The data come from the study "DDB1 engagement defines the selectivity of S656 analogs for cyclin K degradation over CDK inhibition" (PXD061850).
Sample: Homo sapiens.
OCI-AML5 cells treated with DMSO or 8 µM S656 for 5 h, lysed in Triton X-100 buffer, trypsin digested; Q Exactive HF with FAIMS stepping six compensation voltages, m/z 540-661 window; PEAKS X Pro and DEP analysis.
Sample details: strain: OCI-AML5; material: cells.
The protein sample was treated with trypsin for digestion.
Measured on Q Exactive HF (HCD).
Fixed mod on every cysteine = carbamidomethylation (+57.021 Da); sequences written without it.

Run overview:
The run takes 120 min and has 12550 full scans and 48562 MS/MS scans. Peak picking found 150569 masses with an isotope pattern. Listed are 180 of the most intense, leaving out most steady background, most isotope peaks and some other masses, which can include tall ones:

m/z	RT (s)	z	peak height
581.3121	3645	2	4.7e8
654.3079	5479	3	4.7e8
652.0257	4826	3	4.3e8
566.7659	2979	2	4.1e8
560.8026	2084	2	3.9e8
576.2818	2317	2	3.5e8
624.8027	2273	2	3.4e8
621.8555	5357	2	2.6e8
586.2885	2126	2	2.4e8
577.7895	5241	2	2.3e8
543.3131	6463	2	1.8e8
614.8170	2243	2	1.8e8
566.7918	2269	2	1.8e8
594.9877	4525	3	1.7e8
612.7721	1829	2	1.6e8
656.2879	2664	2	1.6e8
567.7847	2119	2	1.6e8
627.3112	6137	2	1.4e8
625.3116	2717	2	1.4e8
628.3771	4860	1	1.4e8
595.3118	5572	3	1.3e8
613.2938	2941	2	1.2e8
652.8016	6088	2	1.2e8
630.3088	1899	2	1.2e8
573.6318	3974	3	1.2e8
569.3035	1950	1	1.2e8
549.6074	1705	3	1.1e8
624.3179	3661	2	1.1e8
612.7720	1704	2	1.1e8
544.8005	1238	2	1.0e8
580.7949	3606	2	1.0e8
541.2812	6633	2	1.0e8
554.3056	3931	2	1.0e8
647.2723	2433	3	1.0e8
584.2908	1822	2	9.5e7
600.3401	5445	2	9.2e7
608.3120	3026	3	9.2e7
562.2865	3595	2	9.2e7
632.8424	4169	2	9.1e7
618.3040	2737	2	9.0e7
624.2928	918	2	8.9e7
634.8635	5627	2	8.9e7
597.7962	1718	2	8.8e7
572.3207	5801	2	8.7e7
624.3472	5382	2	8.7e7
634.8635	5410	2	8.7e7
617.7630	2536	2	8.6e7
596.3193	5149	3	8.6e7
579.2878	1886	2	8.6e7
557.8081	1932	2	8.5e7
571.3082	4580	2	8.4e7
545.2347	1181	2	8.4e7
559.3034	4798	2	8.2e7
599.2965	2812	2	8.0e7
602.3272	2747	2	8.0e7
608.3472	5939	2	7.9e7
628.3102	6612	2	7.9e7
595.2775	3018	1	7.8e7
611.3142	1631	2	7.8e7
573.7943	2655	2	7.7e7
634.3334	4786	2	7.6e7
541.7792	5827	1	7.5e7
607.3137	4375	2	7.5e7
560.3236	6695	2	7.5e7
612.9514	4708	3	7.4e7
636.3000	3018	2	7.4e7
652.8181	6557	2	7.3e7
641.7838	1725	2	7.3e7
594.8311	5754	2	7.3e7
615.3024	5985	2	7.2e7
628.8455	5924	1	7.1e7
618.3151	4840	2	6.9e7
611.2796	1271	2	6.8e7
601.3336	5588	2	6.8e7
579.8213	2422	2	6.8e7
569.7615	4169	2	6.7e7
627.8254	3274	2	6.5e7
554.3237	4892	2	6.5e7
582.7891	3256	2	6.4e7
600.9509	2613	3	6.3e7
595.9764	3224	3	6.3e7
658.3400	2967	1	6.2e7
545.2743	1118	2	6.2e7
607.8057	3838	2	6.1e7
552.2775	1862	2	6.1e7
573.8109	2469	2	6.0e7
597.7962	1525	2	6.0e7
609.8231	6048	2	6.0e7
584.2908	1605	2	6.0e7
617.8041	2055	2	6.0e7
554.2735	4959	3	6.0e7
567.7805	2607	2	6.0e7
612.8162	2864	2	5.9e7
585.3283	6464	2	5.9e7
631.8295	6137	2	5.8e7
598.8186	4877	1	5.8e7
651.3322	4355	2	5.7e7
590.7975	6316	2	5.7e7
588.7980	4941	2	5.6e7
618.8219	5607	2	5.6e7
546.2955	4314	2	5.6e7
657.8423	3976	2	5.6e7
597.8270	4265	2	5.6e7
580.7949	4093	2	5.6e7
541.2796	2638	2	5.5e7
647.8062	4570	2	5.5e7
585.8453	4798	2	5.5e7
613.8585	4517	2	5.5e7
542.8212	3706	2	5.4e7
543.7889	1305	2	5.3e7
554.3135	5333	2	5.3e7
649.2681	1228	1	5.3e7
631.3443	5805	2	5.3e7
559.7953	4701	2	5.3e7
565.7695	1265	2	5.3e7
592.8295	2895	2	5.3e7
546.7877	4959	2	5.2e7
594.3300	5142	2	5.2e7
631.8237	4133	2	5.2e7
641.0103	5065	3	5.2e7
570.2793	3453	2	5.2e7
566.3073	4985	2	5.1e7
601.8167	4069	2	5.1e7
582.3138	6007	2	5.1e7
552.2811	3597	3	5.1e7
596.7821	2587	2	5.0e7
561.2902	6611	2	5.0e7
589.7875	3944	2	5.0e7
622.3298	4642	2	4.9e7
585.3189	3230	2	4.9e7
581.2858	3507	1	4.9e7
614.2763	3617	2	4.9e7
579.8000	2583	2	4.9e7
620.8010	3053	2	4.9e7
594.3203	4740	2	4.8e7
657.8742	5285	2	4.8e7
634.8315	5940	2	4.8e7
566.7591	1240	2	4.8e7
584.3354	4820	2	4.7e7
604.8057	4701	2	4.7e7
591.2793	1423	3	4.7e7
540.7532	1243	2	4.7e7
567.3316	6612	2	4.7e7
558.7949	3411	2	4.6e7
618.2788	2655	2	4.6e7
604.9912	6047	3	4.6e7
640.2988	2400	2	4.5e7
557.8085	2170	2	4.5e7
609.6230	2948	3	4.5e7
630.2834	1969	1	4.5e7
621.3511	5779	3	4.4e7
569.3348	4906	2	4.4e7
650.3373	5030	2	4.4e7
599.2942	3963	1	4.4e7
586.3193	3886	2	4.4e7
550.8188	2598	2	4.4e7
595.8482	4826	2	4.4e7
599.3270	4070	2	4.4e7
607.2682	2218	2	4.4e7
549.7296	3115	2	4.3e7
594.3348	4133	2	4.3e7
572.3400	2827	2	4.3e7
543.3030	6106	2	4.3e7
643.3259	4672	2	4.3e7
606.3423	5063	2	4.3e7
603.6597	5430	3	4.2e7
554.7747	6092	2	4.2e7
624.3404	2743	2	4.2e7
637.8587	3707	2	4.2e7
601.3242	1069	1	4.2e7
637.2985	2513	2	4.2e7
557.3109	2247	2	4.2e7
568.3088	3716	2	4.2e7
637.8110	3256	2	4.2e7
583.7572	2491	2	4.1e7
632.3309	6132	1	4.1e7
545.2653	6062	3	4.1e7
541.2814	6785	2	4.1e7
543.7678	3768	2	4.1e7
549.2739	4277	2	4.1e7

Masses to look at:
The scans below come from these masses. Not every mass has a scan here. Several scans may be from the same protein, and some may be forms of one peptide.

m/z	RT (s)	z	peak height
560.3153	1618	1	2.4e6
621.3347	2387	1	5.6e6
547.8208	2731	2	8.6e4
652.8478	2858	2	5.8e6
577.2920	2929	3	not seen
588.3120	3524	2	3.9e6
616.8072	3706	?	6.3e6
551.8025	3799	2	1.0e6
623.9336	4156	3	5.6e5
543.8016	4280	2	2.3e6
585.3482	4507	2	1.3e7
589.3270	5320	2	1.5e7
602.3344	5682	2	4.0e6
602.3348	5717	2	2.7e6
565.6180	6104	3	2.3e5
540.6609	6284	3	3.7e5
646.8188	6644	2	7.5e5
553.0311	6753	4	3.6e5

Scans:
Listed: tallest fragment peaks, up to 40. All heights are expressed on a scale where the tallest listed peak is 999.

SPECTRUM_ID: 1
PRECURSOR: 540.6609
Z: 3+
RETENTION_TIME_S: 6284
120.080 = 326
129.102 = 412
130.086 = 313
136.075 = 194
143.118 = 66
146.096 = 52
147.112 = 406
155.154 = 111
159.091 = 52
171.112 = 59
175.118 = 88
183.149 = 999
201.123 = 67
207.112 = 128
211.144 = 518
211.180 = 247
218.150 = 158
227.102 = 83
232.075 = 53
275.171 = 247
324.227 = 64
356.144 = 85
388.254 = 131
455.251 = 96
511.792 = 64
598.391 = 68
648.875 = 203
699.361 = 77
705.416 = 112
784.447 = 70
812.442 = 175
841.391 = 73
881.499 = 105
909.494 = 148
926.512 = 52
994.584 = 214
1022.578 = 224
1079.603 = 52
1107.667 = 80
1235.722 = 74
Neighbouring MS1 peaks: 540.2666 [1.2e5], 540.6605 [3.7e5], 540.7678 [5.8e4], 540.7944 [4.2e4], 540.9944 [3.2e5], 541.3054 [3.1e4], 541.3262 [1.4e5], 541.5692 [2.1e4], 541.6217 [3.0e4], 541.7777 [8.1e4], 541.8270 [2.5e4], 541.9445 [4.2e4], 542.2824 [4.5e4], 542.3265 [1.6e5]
What it could be:
1) [Delta:H(2)C(2)]-LALTLRPCAPILGAK: 85%
2) another sequence or form: 15%
Peak labels: 183.149 is a2, 211.144 is b2, 129.102 is y1-H2O, 147.112 is y1, 130.086 is y1-NH3, 275.171 is y3, 1022.578 is b9, 994.584 is a9, 648.875 is y12^2, 218.150 is y2, 388.254 is y4, 705.416 is y13^2, 598.391 is y6, 201.123 is y2-NH3, 143.118 is internal-LG-CO, 511.792 is b9^2, 324.227 is b3, 171.112 is internal-LG, 232.075 is internal-CA, 926.512 is y9

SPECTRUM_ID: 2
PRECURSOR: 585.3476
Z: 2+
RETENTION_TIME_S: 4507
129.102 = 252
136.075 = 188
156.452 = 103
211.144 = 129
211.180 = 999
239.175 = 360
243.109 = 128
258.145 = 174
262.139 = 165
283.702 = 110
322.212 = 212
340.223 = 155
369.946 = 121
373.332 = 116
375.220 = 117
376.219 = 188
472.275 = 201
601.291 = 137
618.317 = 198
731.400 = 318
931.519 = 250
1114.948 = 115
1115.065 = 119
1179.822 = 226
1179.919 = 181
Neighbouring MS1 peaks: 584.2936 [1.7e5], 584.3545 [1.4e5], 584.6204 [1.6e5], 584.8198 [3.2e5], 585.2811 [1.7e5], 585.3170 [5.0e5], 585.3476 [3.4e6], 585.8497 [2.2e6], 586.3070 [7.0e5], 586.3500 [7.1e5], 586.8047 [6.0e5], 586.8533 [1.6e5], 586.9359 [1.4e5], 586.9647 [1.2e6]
What it could be:
1) KEQPKALLDK: 90%
Peak labels: 129.102 is y1-H2O, 258.145 is b2, 262.139 is y2, 375.220 is y3

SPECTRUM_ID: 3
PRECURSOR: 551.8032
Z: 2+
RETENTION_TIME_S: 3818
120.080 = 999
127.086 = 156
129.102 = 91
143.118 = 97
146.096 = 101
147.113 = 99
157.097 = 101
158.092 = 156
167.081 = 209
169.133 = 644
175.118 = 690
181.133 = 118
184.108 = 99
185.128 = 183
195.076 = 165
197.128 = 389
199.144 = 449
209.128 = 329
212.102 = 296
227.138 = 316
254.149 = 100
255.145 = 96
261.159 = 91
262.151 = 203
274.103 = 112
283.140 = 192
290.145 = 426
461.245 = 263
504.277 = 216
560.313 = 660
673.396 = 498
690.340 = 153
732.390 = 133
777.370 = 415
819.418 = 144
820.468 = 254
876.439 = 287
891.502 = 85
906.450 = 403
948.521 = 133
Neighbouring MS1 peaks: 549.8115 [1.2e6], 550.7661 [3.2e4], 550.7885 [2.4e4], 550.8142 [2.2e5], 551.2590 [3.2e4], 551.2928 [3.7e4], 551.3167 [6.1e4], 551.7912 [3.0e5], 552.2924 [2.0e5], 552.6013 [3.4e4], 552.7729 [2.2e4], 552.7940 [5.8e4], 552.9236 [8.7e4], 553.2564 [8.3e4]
What it could be:
1) [Delta:H(2)C(2)]-QGAFLVNTAR: 85%
2) another sequence or form: 15%
Peak labels: 120.080 is imm F, 175.118 is y1, 560.313 is y5, 673.396 is y6, 212.102 is b2, 461.245 is y4, 820.468 is y7, 283.140 is b3, 195.076 is b2-NH3, 158.092 is y1-NH3, 127.086 is a1, 948.521 is y9, 184.108 is a2, 255.145 is a3, 261.159 is internal-FL, 891.502 is y8

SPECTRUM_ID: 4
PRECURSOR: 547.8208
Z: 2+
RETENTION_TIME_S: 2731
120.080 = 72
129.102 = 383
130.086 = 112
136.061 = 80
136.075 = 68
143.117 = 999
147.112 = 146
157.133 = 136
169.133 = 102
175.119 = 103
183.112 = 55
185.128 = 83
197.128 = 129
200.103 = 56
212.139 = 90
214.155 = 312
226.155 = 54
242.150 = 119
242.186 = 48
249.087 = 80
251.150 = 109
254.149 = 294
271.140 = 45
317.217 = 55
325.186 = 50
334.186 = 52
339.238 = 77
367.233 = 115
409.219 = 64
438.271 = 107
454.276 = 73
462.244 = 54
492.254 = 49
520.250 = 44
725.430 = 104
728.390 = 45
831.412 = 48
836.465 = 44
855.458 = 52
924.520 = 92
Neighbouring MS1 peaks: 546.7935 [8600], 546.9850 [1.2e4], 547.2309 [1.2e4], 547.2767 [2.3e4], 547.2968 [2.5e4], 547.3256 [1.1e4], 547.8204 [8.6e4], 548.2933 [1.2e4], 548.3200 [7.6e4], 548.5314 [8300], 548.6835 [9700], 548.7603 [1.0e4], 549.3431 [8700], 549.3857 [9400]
What it could be:
1) [Delta:H(2)C(2)]-GLGAKKFYGK: 35%
2) another sequence or form: 65%
Peak labels: 129.102 is y1-H2O, 254.149 is b3, 147.112 is y1, 197.128 is b2, 242.150 is internal-LGA, 130.086 is y1-NH3, 169.133 is a2, 120.080 is imm F, 136.075 is imm Y, 226.155 is a3, 325.186 is b4

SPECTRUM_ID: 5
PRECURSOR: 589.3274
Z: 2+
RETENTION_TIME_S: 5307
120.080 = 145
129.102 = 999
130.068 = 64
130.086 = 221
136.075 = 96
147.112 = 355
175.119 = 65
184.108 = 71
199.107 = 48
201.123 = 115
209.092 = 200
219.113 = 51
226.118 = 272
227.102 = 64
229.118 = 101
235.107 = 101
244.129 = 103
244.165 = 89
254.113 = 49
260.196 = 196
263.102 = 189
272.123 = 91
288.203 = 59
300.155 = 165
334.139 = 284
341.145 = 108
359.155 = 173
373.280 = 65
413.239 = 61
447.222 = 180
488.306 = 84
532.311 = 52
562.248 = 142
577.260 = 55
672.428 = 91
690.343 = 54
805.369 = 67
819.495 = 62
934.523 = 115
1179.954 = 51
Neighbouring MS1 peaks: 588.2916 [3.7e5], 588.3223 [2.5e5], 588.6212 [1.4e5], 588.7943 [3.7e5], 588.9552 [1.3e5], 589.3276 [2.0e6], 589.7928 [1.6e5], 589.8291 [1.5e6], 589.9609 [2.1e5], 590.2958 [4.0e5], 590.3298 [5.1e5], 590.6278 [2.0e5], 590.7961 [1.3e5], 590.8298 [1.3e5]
What it could be:
1) DKDFAIDIIK: 99%
Peak labels: 129.102 is y1-H2O, 147.112 is y1, 334.139 is internal-DFA, 226.118 is b2-H2O, 130.086 is y1-NH3, 260.196 is y2, 263.102 is internal-DF, 447.222 is internal-DFAI, 359.155 is b3, 300.155 is internal-AID, 120.080 is imm F, 201.123 is internal-ID-CO, 934.523 is y8, 341.145 is b3-H2O, 244.129 is b2, 235.107 is internal-DF-CO, 229.118 is internal-ID, 672.428 is y6, 488.306 is y4, 805.369 is b7, 373.280 is y3, 227.102 is b2-NH3, 819.495 is y7, 413.239 is internal-AIDI, 577.260 is b5, 690.343 is b6, 219.113 is internal-FA

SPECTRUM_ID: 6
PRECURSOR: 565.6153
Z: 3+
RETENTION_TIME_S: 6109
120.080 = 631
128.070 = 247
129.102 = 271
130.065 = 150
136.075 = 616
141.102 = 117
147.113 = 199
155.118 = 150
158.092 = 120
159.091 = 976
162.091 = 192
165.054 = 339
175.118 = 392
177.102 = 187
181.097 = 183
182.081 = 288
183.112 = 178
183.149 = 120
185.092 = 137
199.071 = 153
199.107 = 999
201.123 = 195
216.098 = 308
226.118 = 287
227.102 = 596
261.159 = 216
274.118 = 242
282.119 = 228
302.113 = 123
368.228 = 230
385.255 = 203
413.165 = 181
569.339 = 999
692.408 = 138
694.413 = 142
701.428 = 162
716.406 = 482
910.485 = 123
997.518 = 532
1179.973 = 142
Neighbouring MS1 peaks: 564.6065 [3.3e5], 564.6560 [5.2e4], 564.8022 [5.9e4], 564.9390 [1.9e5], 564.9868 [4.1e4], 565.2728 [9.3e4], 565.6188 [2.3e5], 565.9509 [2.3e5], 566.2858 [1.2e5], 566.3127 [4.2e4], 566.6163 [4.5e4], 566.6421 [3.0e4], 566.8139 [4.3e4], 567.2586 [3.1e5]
What it could be:
1) [Delta:H(2)C(2)]-EAADWVSGHFPSPIR: 90%
Peak labels: 199.107 is a2, 569.339 is y5, 159.091 is imm W, 120.080 is imm F, 227.102 is b2, 997.518 is y9, 716.406 is y6, 175.118 is y1, 128.070 is a1, 274.118 is internal-DW-CO, 368.228 is y3-NH3, 282.119 is internal-SGH, 385.255 is y3, 413.165 is b4, 185.092 is internal-PS, 302.113 is internal-DW, 910.485 is y8, 158.092 is y1-NH3

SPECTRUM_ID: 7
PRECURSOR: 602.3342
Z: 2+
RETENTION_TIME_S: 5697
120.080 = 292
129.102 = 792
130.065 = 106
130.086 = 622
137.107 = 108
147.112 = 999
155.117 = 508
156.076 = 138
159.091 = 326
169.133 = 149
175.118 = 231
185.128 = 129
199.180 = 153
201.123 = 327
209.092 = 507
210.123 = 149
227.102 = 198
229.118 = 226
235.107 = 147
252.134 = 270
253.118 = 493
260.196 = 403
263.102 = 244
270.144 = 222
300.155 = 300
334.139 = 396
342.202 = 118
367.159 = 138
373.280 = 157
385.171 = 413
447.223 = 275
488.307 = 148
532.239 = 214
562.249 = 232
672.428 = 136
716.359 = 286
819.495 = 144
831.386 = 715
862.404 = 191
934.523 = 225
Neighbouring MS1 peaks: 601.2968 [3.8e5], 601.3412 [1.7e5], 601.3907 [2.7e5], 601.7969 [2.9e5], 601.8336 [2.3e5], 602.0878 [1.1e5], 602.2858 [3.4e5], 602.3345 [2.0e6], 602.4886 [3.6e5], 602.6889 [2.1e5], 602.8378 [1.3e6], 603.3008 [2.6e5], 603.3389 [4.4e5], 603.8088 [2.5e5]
Against scan 5, the neutral mass is about 26.01 Da heavier. Recurring here: that scan's y1, y2, y3, y4, y6, y7 and y8. Shifted by that mass: that scan's b2 to 270.144, b3 to 385.171, b6 to 716.359, b7 to 831.386.
What it could be:
1) [Delta:H(2)C(2)]-DKDFAIDIIK: 90%
Peak labels: 147.112 is y1, 129.102 is y1-H2O, 831.386 is b7, 130.086 is y1-NH3, 253.118 is b2-NH3, 385.171 is b3, 260.196 is y2, 334.139 is internal-DFA, 201.123 is internal-ID-CO, 300.155 is internal-AID, 120.080 is imm F, 716.359 is b6, 447.223 is internal-DFAI, 252.134 is b2-H2O, 263.102 is internal-DF, 229.118 is internal-ID, 934.523 is y8, 270.144 is b2, 532.239 is b4, 373.280 is y3, 488.307 is y4, 235.107 is internal-DF-CO, 819.495 is y7, 367.159 is b3-H2O, 672.428 is y6, 185.128 is internal-AI, 342.202 is internal-IDI

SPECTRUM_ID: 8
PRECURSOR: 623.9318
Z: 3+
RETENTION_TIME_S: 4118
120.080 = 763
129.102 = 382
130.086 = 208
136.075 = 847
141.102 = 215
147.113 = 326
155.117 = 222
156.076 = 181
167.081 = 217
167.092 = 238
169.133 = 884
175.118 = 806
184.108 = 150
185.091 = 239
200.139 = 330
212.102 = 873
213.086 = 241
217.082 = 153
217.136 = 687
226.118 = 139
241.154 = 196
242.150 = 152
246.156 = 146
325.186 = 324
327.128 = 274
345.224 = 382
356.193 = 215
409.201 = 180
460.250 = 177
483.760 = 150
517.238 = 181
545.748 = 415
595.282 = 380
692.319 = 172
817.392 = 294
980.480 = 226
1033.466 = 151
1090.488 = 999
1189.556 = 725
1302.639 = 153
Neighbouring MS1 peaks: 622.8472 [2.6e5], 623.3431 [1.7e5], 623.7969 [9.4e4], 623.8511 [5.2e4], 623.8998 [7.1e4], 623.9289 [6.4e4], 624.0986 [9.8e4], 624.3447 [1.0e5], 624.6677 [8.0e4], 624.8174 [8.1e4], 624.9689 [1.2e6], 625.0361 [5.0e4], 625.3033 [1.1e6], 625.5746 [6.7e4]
What it could be: no confident match

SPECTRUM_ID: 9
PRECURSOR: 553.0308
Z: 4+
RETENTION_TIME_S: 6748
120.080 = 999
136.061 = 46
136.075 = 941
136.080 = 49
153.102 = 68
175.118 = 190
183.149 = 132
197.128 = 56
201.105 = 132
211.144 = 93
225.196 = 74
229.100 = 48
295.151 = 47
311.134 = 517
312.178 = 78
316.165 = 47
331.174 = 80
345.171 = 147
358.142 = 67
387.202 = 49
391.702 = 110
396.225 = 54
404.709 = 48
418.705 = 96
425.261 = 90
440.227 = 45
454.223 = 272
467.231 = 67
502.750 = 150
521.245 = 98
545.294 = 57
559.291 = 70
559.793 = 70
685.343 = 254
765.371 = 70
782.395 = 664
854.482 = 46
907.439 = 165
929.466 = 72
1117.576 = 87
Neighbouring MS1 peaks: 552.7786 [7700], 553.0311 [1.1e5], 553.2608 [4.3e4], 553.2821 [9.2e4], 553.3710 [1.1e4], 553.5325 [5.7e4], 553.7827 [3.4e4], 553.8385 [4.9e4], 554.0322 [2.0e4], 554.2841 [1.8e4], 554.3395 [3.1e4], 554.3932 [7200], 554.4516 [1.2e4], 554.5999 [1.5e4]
What it could be:
1) [Delta:H(2)C(2)]-NKDHPAFAPLYFPMELHR: 85%
2) another sequence or form: 15%
Peak labels: 120.080 is imm F, 136.075 is imm Y, 782.395 is y6, 454.223 is b8^2, 685.343 is y5, 175.118 is y1, 907.439 is b8, 502.750 is b9^2, 345.171 is b6^2, 183.149 is internal-PL-CO, 201.105 is internal-PM-CO, 391.702 is y6^2, 521.245 is b4, 418.705 is b7^2, 211.144 is internal-PL, 425.261 is y3, 1117.576 is b10, 312.178 is y2, 929.466 is y7, 765.371 is y6-NH3, 559.793 is b10^2 13C, 559.291 is b10^2, 358.142 is internal-PME, 387.202 is internal-PAFA, 229.100 is internal-PM, 316.165 is internal-PAF, 295.151 is y2-NH3

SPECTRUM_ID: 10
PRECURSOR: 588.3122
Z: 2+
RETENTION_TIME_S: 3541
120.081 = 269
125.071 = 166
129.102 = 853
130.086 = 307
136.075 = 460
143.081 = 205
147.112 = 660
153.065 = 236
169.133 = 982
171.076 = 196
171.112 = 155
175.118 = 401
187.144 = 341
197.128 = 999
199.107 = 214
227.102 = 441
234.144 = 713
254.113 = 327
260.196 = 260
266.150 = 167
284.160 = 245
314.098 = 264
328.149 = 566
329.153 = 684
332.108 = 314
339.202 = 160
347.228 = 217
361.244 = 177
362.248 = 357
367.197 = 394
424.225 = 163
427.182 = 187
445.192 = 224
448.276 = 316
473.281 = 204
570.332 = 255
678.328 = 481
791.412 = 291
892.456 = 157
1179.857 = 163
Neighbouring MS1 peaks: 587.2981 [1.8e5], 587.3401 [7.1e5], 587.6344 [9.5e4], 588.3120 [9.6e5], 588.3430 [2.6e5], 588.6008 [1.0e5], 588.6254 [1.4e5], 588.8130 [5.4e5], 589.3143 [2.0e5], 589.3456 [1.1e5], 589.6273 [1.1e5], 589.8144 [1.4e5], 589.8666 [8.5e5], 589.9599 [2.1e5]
What it could be:
1) [Delta:H(2)C(2)]-IGSTIDDTISK: 90%
Peak labels: 197.128 is b2, 169.133 is a2, 129.102 is y1-H2O, 234.144 is y2, 147.112 is y1, 678.328 is y6, 367.197 is b4-H2O, 448.276 is y4, 332.108 is internal-DDT, 130.086 is y1-NH3, 791.412 is y7, 314.098 is internal-DDT-H2O, 284.160 is b3, 445.192 is internal-TIDD, 347.228 is y3, 266.150 is b3-H2O, 892.456 is y8

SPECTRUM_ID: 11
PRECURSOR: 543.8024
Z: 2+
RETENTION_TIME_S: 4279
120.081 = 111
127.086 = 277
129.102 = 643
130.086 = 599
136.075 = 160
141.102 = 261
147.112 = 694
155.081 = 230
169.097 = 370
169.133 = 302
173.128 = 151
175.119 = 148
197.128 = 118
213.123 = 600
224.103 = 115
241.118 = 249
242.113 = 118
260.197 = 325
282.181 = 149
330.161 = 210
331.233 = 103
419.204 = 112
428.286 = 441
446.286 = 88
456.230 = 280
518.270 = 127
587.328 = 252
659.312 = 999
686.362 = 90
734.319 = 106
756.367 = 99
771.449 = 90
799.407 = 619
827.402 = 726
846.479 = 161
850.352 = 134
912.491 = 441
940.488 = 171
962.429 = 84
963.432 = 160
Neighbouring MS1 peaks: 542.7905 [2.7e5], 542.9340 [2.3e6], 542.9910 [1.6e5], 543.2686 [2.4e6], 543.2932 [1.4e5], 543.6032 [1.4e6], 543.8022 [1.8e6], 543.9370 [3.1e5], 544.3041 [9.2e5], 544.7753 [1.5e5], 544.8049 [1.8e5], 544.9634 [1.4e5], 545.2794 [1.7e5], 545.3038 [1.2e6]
What it could be:
1) [Delta:H(2)C(2)]-DVFRDPALK: 85%
2) another sequence or form: 15%
Peak labels: 659.312 is b5, 827.402 is b7, 147.112 is y1, 129.102 is y1-H2O, 799.407 is a7, 213.123 is a2, 130.086 is y1-NH3, 912.491 is a8, 428.286 is y4, 169.097 is internal-PA, 260.197 is y2, 141.102 is internal-PA-CO, 241.118 is b2, 330.161 is b5^2, 940.488 is b8, 846.479 is y7, 282.181 is internal-PAL, 518.270 is internal-VFRD, 419.204 is internal-FRD, 120.081 is imm F, 331.233 is y3, 756.367 is b6

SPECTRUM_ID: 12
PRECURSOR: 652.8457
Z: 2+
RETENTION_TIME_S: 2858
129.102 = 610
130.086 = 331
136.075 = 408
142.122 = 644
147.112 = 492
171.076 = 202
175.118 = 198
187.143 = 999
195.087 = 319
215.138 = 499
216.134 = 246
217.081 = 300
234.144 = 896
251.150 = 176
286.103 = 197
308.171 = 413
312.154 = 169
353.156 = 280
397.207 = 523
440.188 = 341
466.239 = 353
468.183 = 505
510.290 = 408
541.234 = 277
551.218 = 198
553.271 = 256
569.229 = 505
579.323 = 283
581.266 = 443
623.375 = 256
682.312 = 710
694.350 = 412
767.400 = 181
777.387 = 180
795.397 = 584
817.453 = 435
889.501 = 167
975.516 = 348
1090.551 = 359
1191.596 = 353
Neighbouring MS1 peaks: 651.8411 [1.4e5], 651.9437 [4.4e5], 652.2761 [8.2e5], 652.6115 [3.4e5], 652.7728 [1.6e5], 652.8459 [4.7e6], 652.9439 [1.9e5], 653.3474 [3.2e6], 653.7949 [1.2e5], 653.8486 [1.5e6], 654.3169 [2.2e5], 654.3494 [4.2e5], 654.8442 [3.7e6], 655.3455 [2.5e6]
What it could be:
1) ITDSAGHILYSK: 99%
Peak labels: 187.143 is a2, 234.144 is y2, 682.312 is b7, 129.102 is y1-H2O, 795.397 is b8, 397.207 is y3, 215.138 is b2, 147.112 is y1, 817.453 is y7, 308.171 is internal-GHI, 136.075 is imm Y, 510.290 is y4, 1090.551 is y10, 1191.596 is y11, 975.516 is y9, 130.086 is y1-NH3, 195.087 is internal-GH, 217.081 is internal-TD, 353.156 is internal-SAGH, 623.375 is y5, 216.134 is y2-H2O, 767.400 is a8, 777.387 is b8-H2O, 251.150 is internal-HI, 312.154 is b3-H2O

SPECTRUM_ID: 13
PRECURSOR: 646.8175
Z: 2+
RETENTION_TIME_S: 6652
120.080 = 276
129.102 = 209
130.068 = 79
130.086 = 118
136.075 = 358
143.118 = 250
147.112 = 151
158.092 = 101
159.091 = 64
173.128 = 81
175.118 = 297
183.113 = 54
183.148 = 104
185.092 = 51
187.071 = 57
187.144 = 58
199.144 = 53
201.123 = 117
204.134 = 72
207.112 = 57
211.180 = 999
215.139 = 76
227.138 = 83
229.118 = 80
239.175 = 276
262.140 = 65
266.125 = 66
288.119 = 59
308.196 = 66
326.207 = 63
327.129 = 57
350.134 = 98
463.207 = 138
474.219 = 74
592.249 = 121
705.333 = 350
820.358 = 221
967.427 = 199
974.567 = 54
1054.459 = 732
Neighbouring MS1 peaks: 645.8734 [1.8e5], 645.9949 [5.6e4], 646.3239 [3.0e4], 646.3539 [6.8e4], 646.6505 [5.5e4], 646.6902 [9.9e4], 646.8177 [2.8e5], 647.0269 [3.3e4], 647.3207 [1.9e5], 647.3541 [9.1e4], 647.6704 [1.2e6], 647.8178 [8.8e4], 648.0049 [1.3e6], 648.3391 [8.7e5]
What it could be:
1) [Delta:H(2)C(2)]-VLSFDIECAGR: 80%
2) another sequence or form: 20%
Peak labels: 211.180 is a2, 1054.459 is y9, 705.333 is y6, 175.118 is y1, 239.175 is b2, 120.080 is imm F, 820.358 is y7, 967.427 is y8, 463.207 is y4, 592.249 is y5, 201.123 is internal-LS, 158.092 is y1-NH3, 350.134 is internal-SFD, 173.128 is internal-LS-CO, 229.118 is internal-DI, 308.196 is b3-H2O, 326.207 is b3, 288.119 is y5-NH3^2, 183.113 is internal-LS-H2O

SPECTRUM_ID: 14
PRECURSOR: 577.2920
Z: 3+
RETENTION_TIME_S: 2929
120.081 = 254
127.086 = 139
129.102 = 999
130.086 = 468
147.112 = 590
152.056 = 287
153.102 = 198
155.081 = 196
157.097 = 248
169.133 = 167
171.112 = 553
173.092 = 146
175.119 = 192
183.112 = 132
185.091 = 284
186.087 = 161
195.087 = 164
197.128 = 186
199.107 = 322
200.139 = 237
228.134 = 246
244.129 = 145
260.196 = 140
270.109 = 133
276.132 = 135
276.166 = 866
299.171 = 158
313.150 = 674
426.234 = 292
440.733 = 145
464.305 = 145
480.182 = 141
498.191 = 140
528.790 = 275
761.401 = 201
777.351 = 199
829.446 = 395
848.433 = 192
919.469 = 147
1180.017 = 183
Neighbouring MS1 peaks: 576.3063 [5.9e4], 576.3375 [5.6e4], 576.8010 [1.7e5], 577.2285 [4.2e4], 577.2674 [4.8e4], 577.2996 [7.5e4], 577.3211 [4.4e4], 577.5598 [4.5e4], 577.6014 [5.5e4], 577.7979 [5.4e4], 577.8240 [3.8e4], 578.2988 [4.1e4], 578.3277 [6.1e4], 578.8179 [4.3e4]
What it could be:
1) [Delta:H(2)C(2)]-TANLAEANASEEDKIK: 85%
2) another sequence or form: 15%
Peak labels: 129.102 is y1-H2O, 313.150 is b3, 147.112 is y1, 171.112 is a2, 130.086 is y1-NH3, 199.107 is b2, 426.234 is b4, 761.401 is y6, 848.433 is y7, 299.171 is internal-ANL, 919.469 is y8, 260.196 is y2

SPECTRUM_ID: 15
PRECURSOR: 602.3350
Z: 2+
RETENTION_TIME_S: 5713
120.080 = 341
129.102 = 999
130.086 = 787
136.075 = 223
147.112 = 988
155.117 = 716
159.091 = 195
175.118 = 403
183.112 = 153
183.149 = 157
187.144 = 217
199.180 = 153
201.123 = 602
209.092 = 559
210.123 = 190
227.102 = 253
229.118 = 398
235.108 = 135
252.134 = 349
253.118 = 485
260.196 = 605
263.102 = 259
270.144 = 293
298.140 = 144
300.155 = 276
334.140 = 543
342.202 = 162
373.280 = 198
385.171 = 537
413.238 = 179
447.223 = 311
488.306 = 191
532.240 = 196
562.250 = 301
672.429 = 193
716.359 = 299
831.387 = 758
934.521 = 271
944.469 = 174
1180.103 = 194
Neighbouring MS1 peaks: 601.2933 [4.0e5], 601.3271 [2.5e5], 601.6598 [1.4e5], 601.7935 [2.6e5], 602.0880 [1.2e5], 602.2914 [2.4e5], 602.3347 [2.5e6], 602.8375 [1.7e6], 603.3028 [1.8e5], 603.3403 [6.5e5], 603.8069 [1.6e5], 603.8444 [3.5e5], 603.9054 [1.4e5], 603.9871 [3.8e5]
Same precursor as scan 7 and at about the same time. The peaks in common include that scan's b6, b7, y1, y2, y3, y4, y6 and y8.
What it could be:
1) [Delta:H(2)C(2)]-DKDFAIDIIK: 90%
Peak labels: 129.102 is y1-H2O, 147.112 is y1, 130.086 is y1-NH3, 831.387 is b7, 260.196 is y2, 201.123 is internal-ID-CO, 334.140 is internal-DFA, 385.171 is b3, 253.118 is b2-NH3, 229.118 is internal-ID, 252.134 is b2-H2O, 120.080 is imm F, 447.223 is internal-DFAI, 716.359 is b6, 270.144 is b2, 300.155 is internal-AID, 934.521 is y8, 263.102 is internal-DF, 373.280 is y3, 532.240 is b4, 672.429 is y6, 488.306 is y4, 413.238 is internal-AIDI, 944.469 is b8, 342.202 is internal-IDI, 235.108 is internal-DF-CO

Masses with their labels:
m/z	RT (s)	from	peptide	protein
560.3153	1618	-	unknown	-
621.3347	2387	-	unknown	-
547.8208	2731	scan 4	[Delta:H(2)C(2)]-GLGAKKFYGK (only a guess)	MICAL3 (or a close relative), if the peptide is right
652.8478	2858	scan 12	ITDSAGHILYSK	TMED10
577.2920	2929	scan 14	[Delta:H(2)C(2)]-TANLAEANASEEDKIK	RBBP6
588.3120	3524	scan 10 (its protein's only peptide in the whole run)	[Delta:H(2)C(2)]-IGSTIDDTISK	CLINT1 (rests on one peptide)
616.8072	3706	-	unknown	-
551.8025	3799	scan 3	[Delta:H(2)C(2)]-QGAFLVNTAR	CTBP1
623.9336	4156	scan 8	unknown	-
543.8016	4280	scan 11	[Delta:H(2)C(2)]-DVFRDPALK	RPL27
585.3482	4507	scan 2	KEQPKALLDK	MICAL3
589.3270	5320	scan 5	DKDFAIDIIK	PPA1
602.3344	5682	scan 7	[Delta:H(2)C(2)]-DKDFAIDIIK	PPA1
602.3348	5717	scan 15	[Delta:H(2)C(2)]-DKDFAIDIIK	PPA1
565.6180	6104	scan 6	[Delta:H(2)C(2)]-EAADWVSGHFPSPIR	POLD1
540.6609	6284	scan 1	[Delta:H(2)C(2)]-LALTLRPCAPILGAK	POLD1
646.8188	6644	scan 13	[Delta:H(2)C(2)]-VLSFDIECAGR (uncertain)	POLD1, if the peptide is right
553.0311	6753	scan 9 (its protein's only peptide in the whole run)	[Delta:H(2)C(2)]-NKDHPAFAPLYFPMELHR	HMOX2 (rests on one peptide)

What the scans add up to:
- Scans 1 and 6: 2 peptides of DNA polymerase delta catalytic subunit (POLD1, P28340). These scans cover residues 353-367 and 777-791 of its 1107 residues. Scan 13 may belong here too.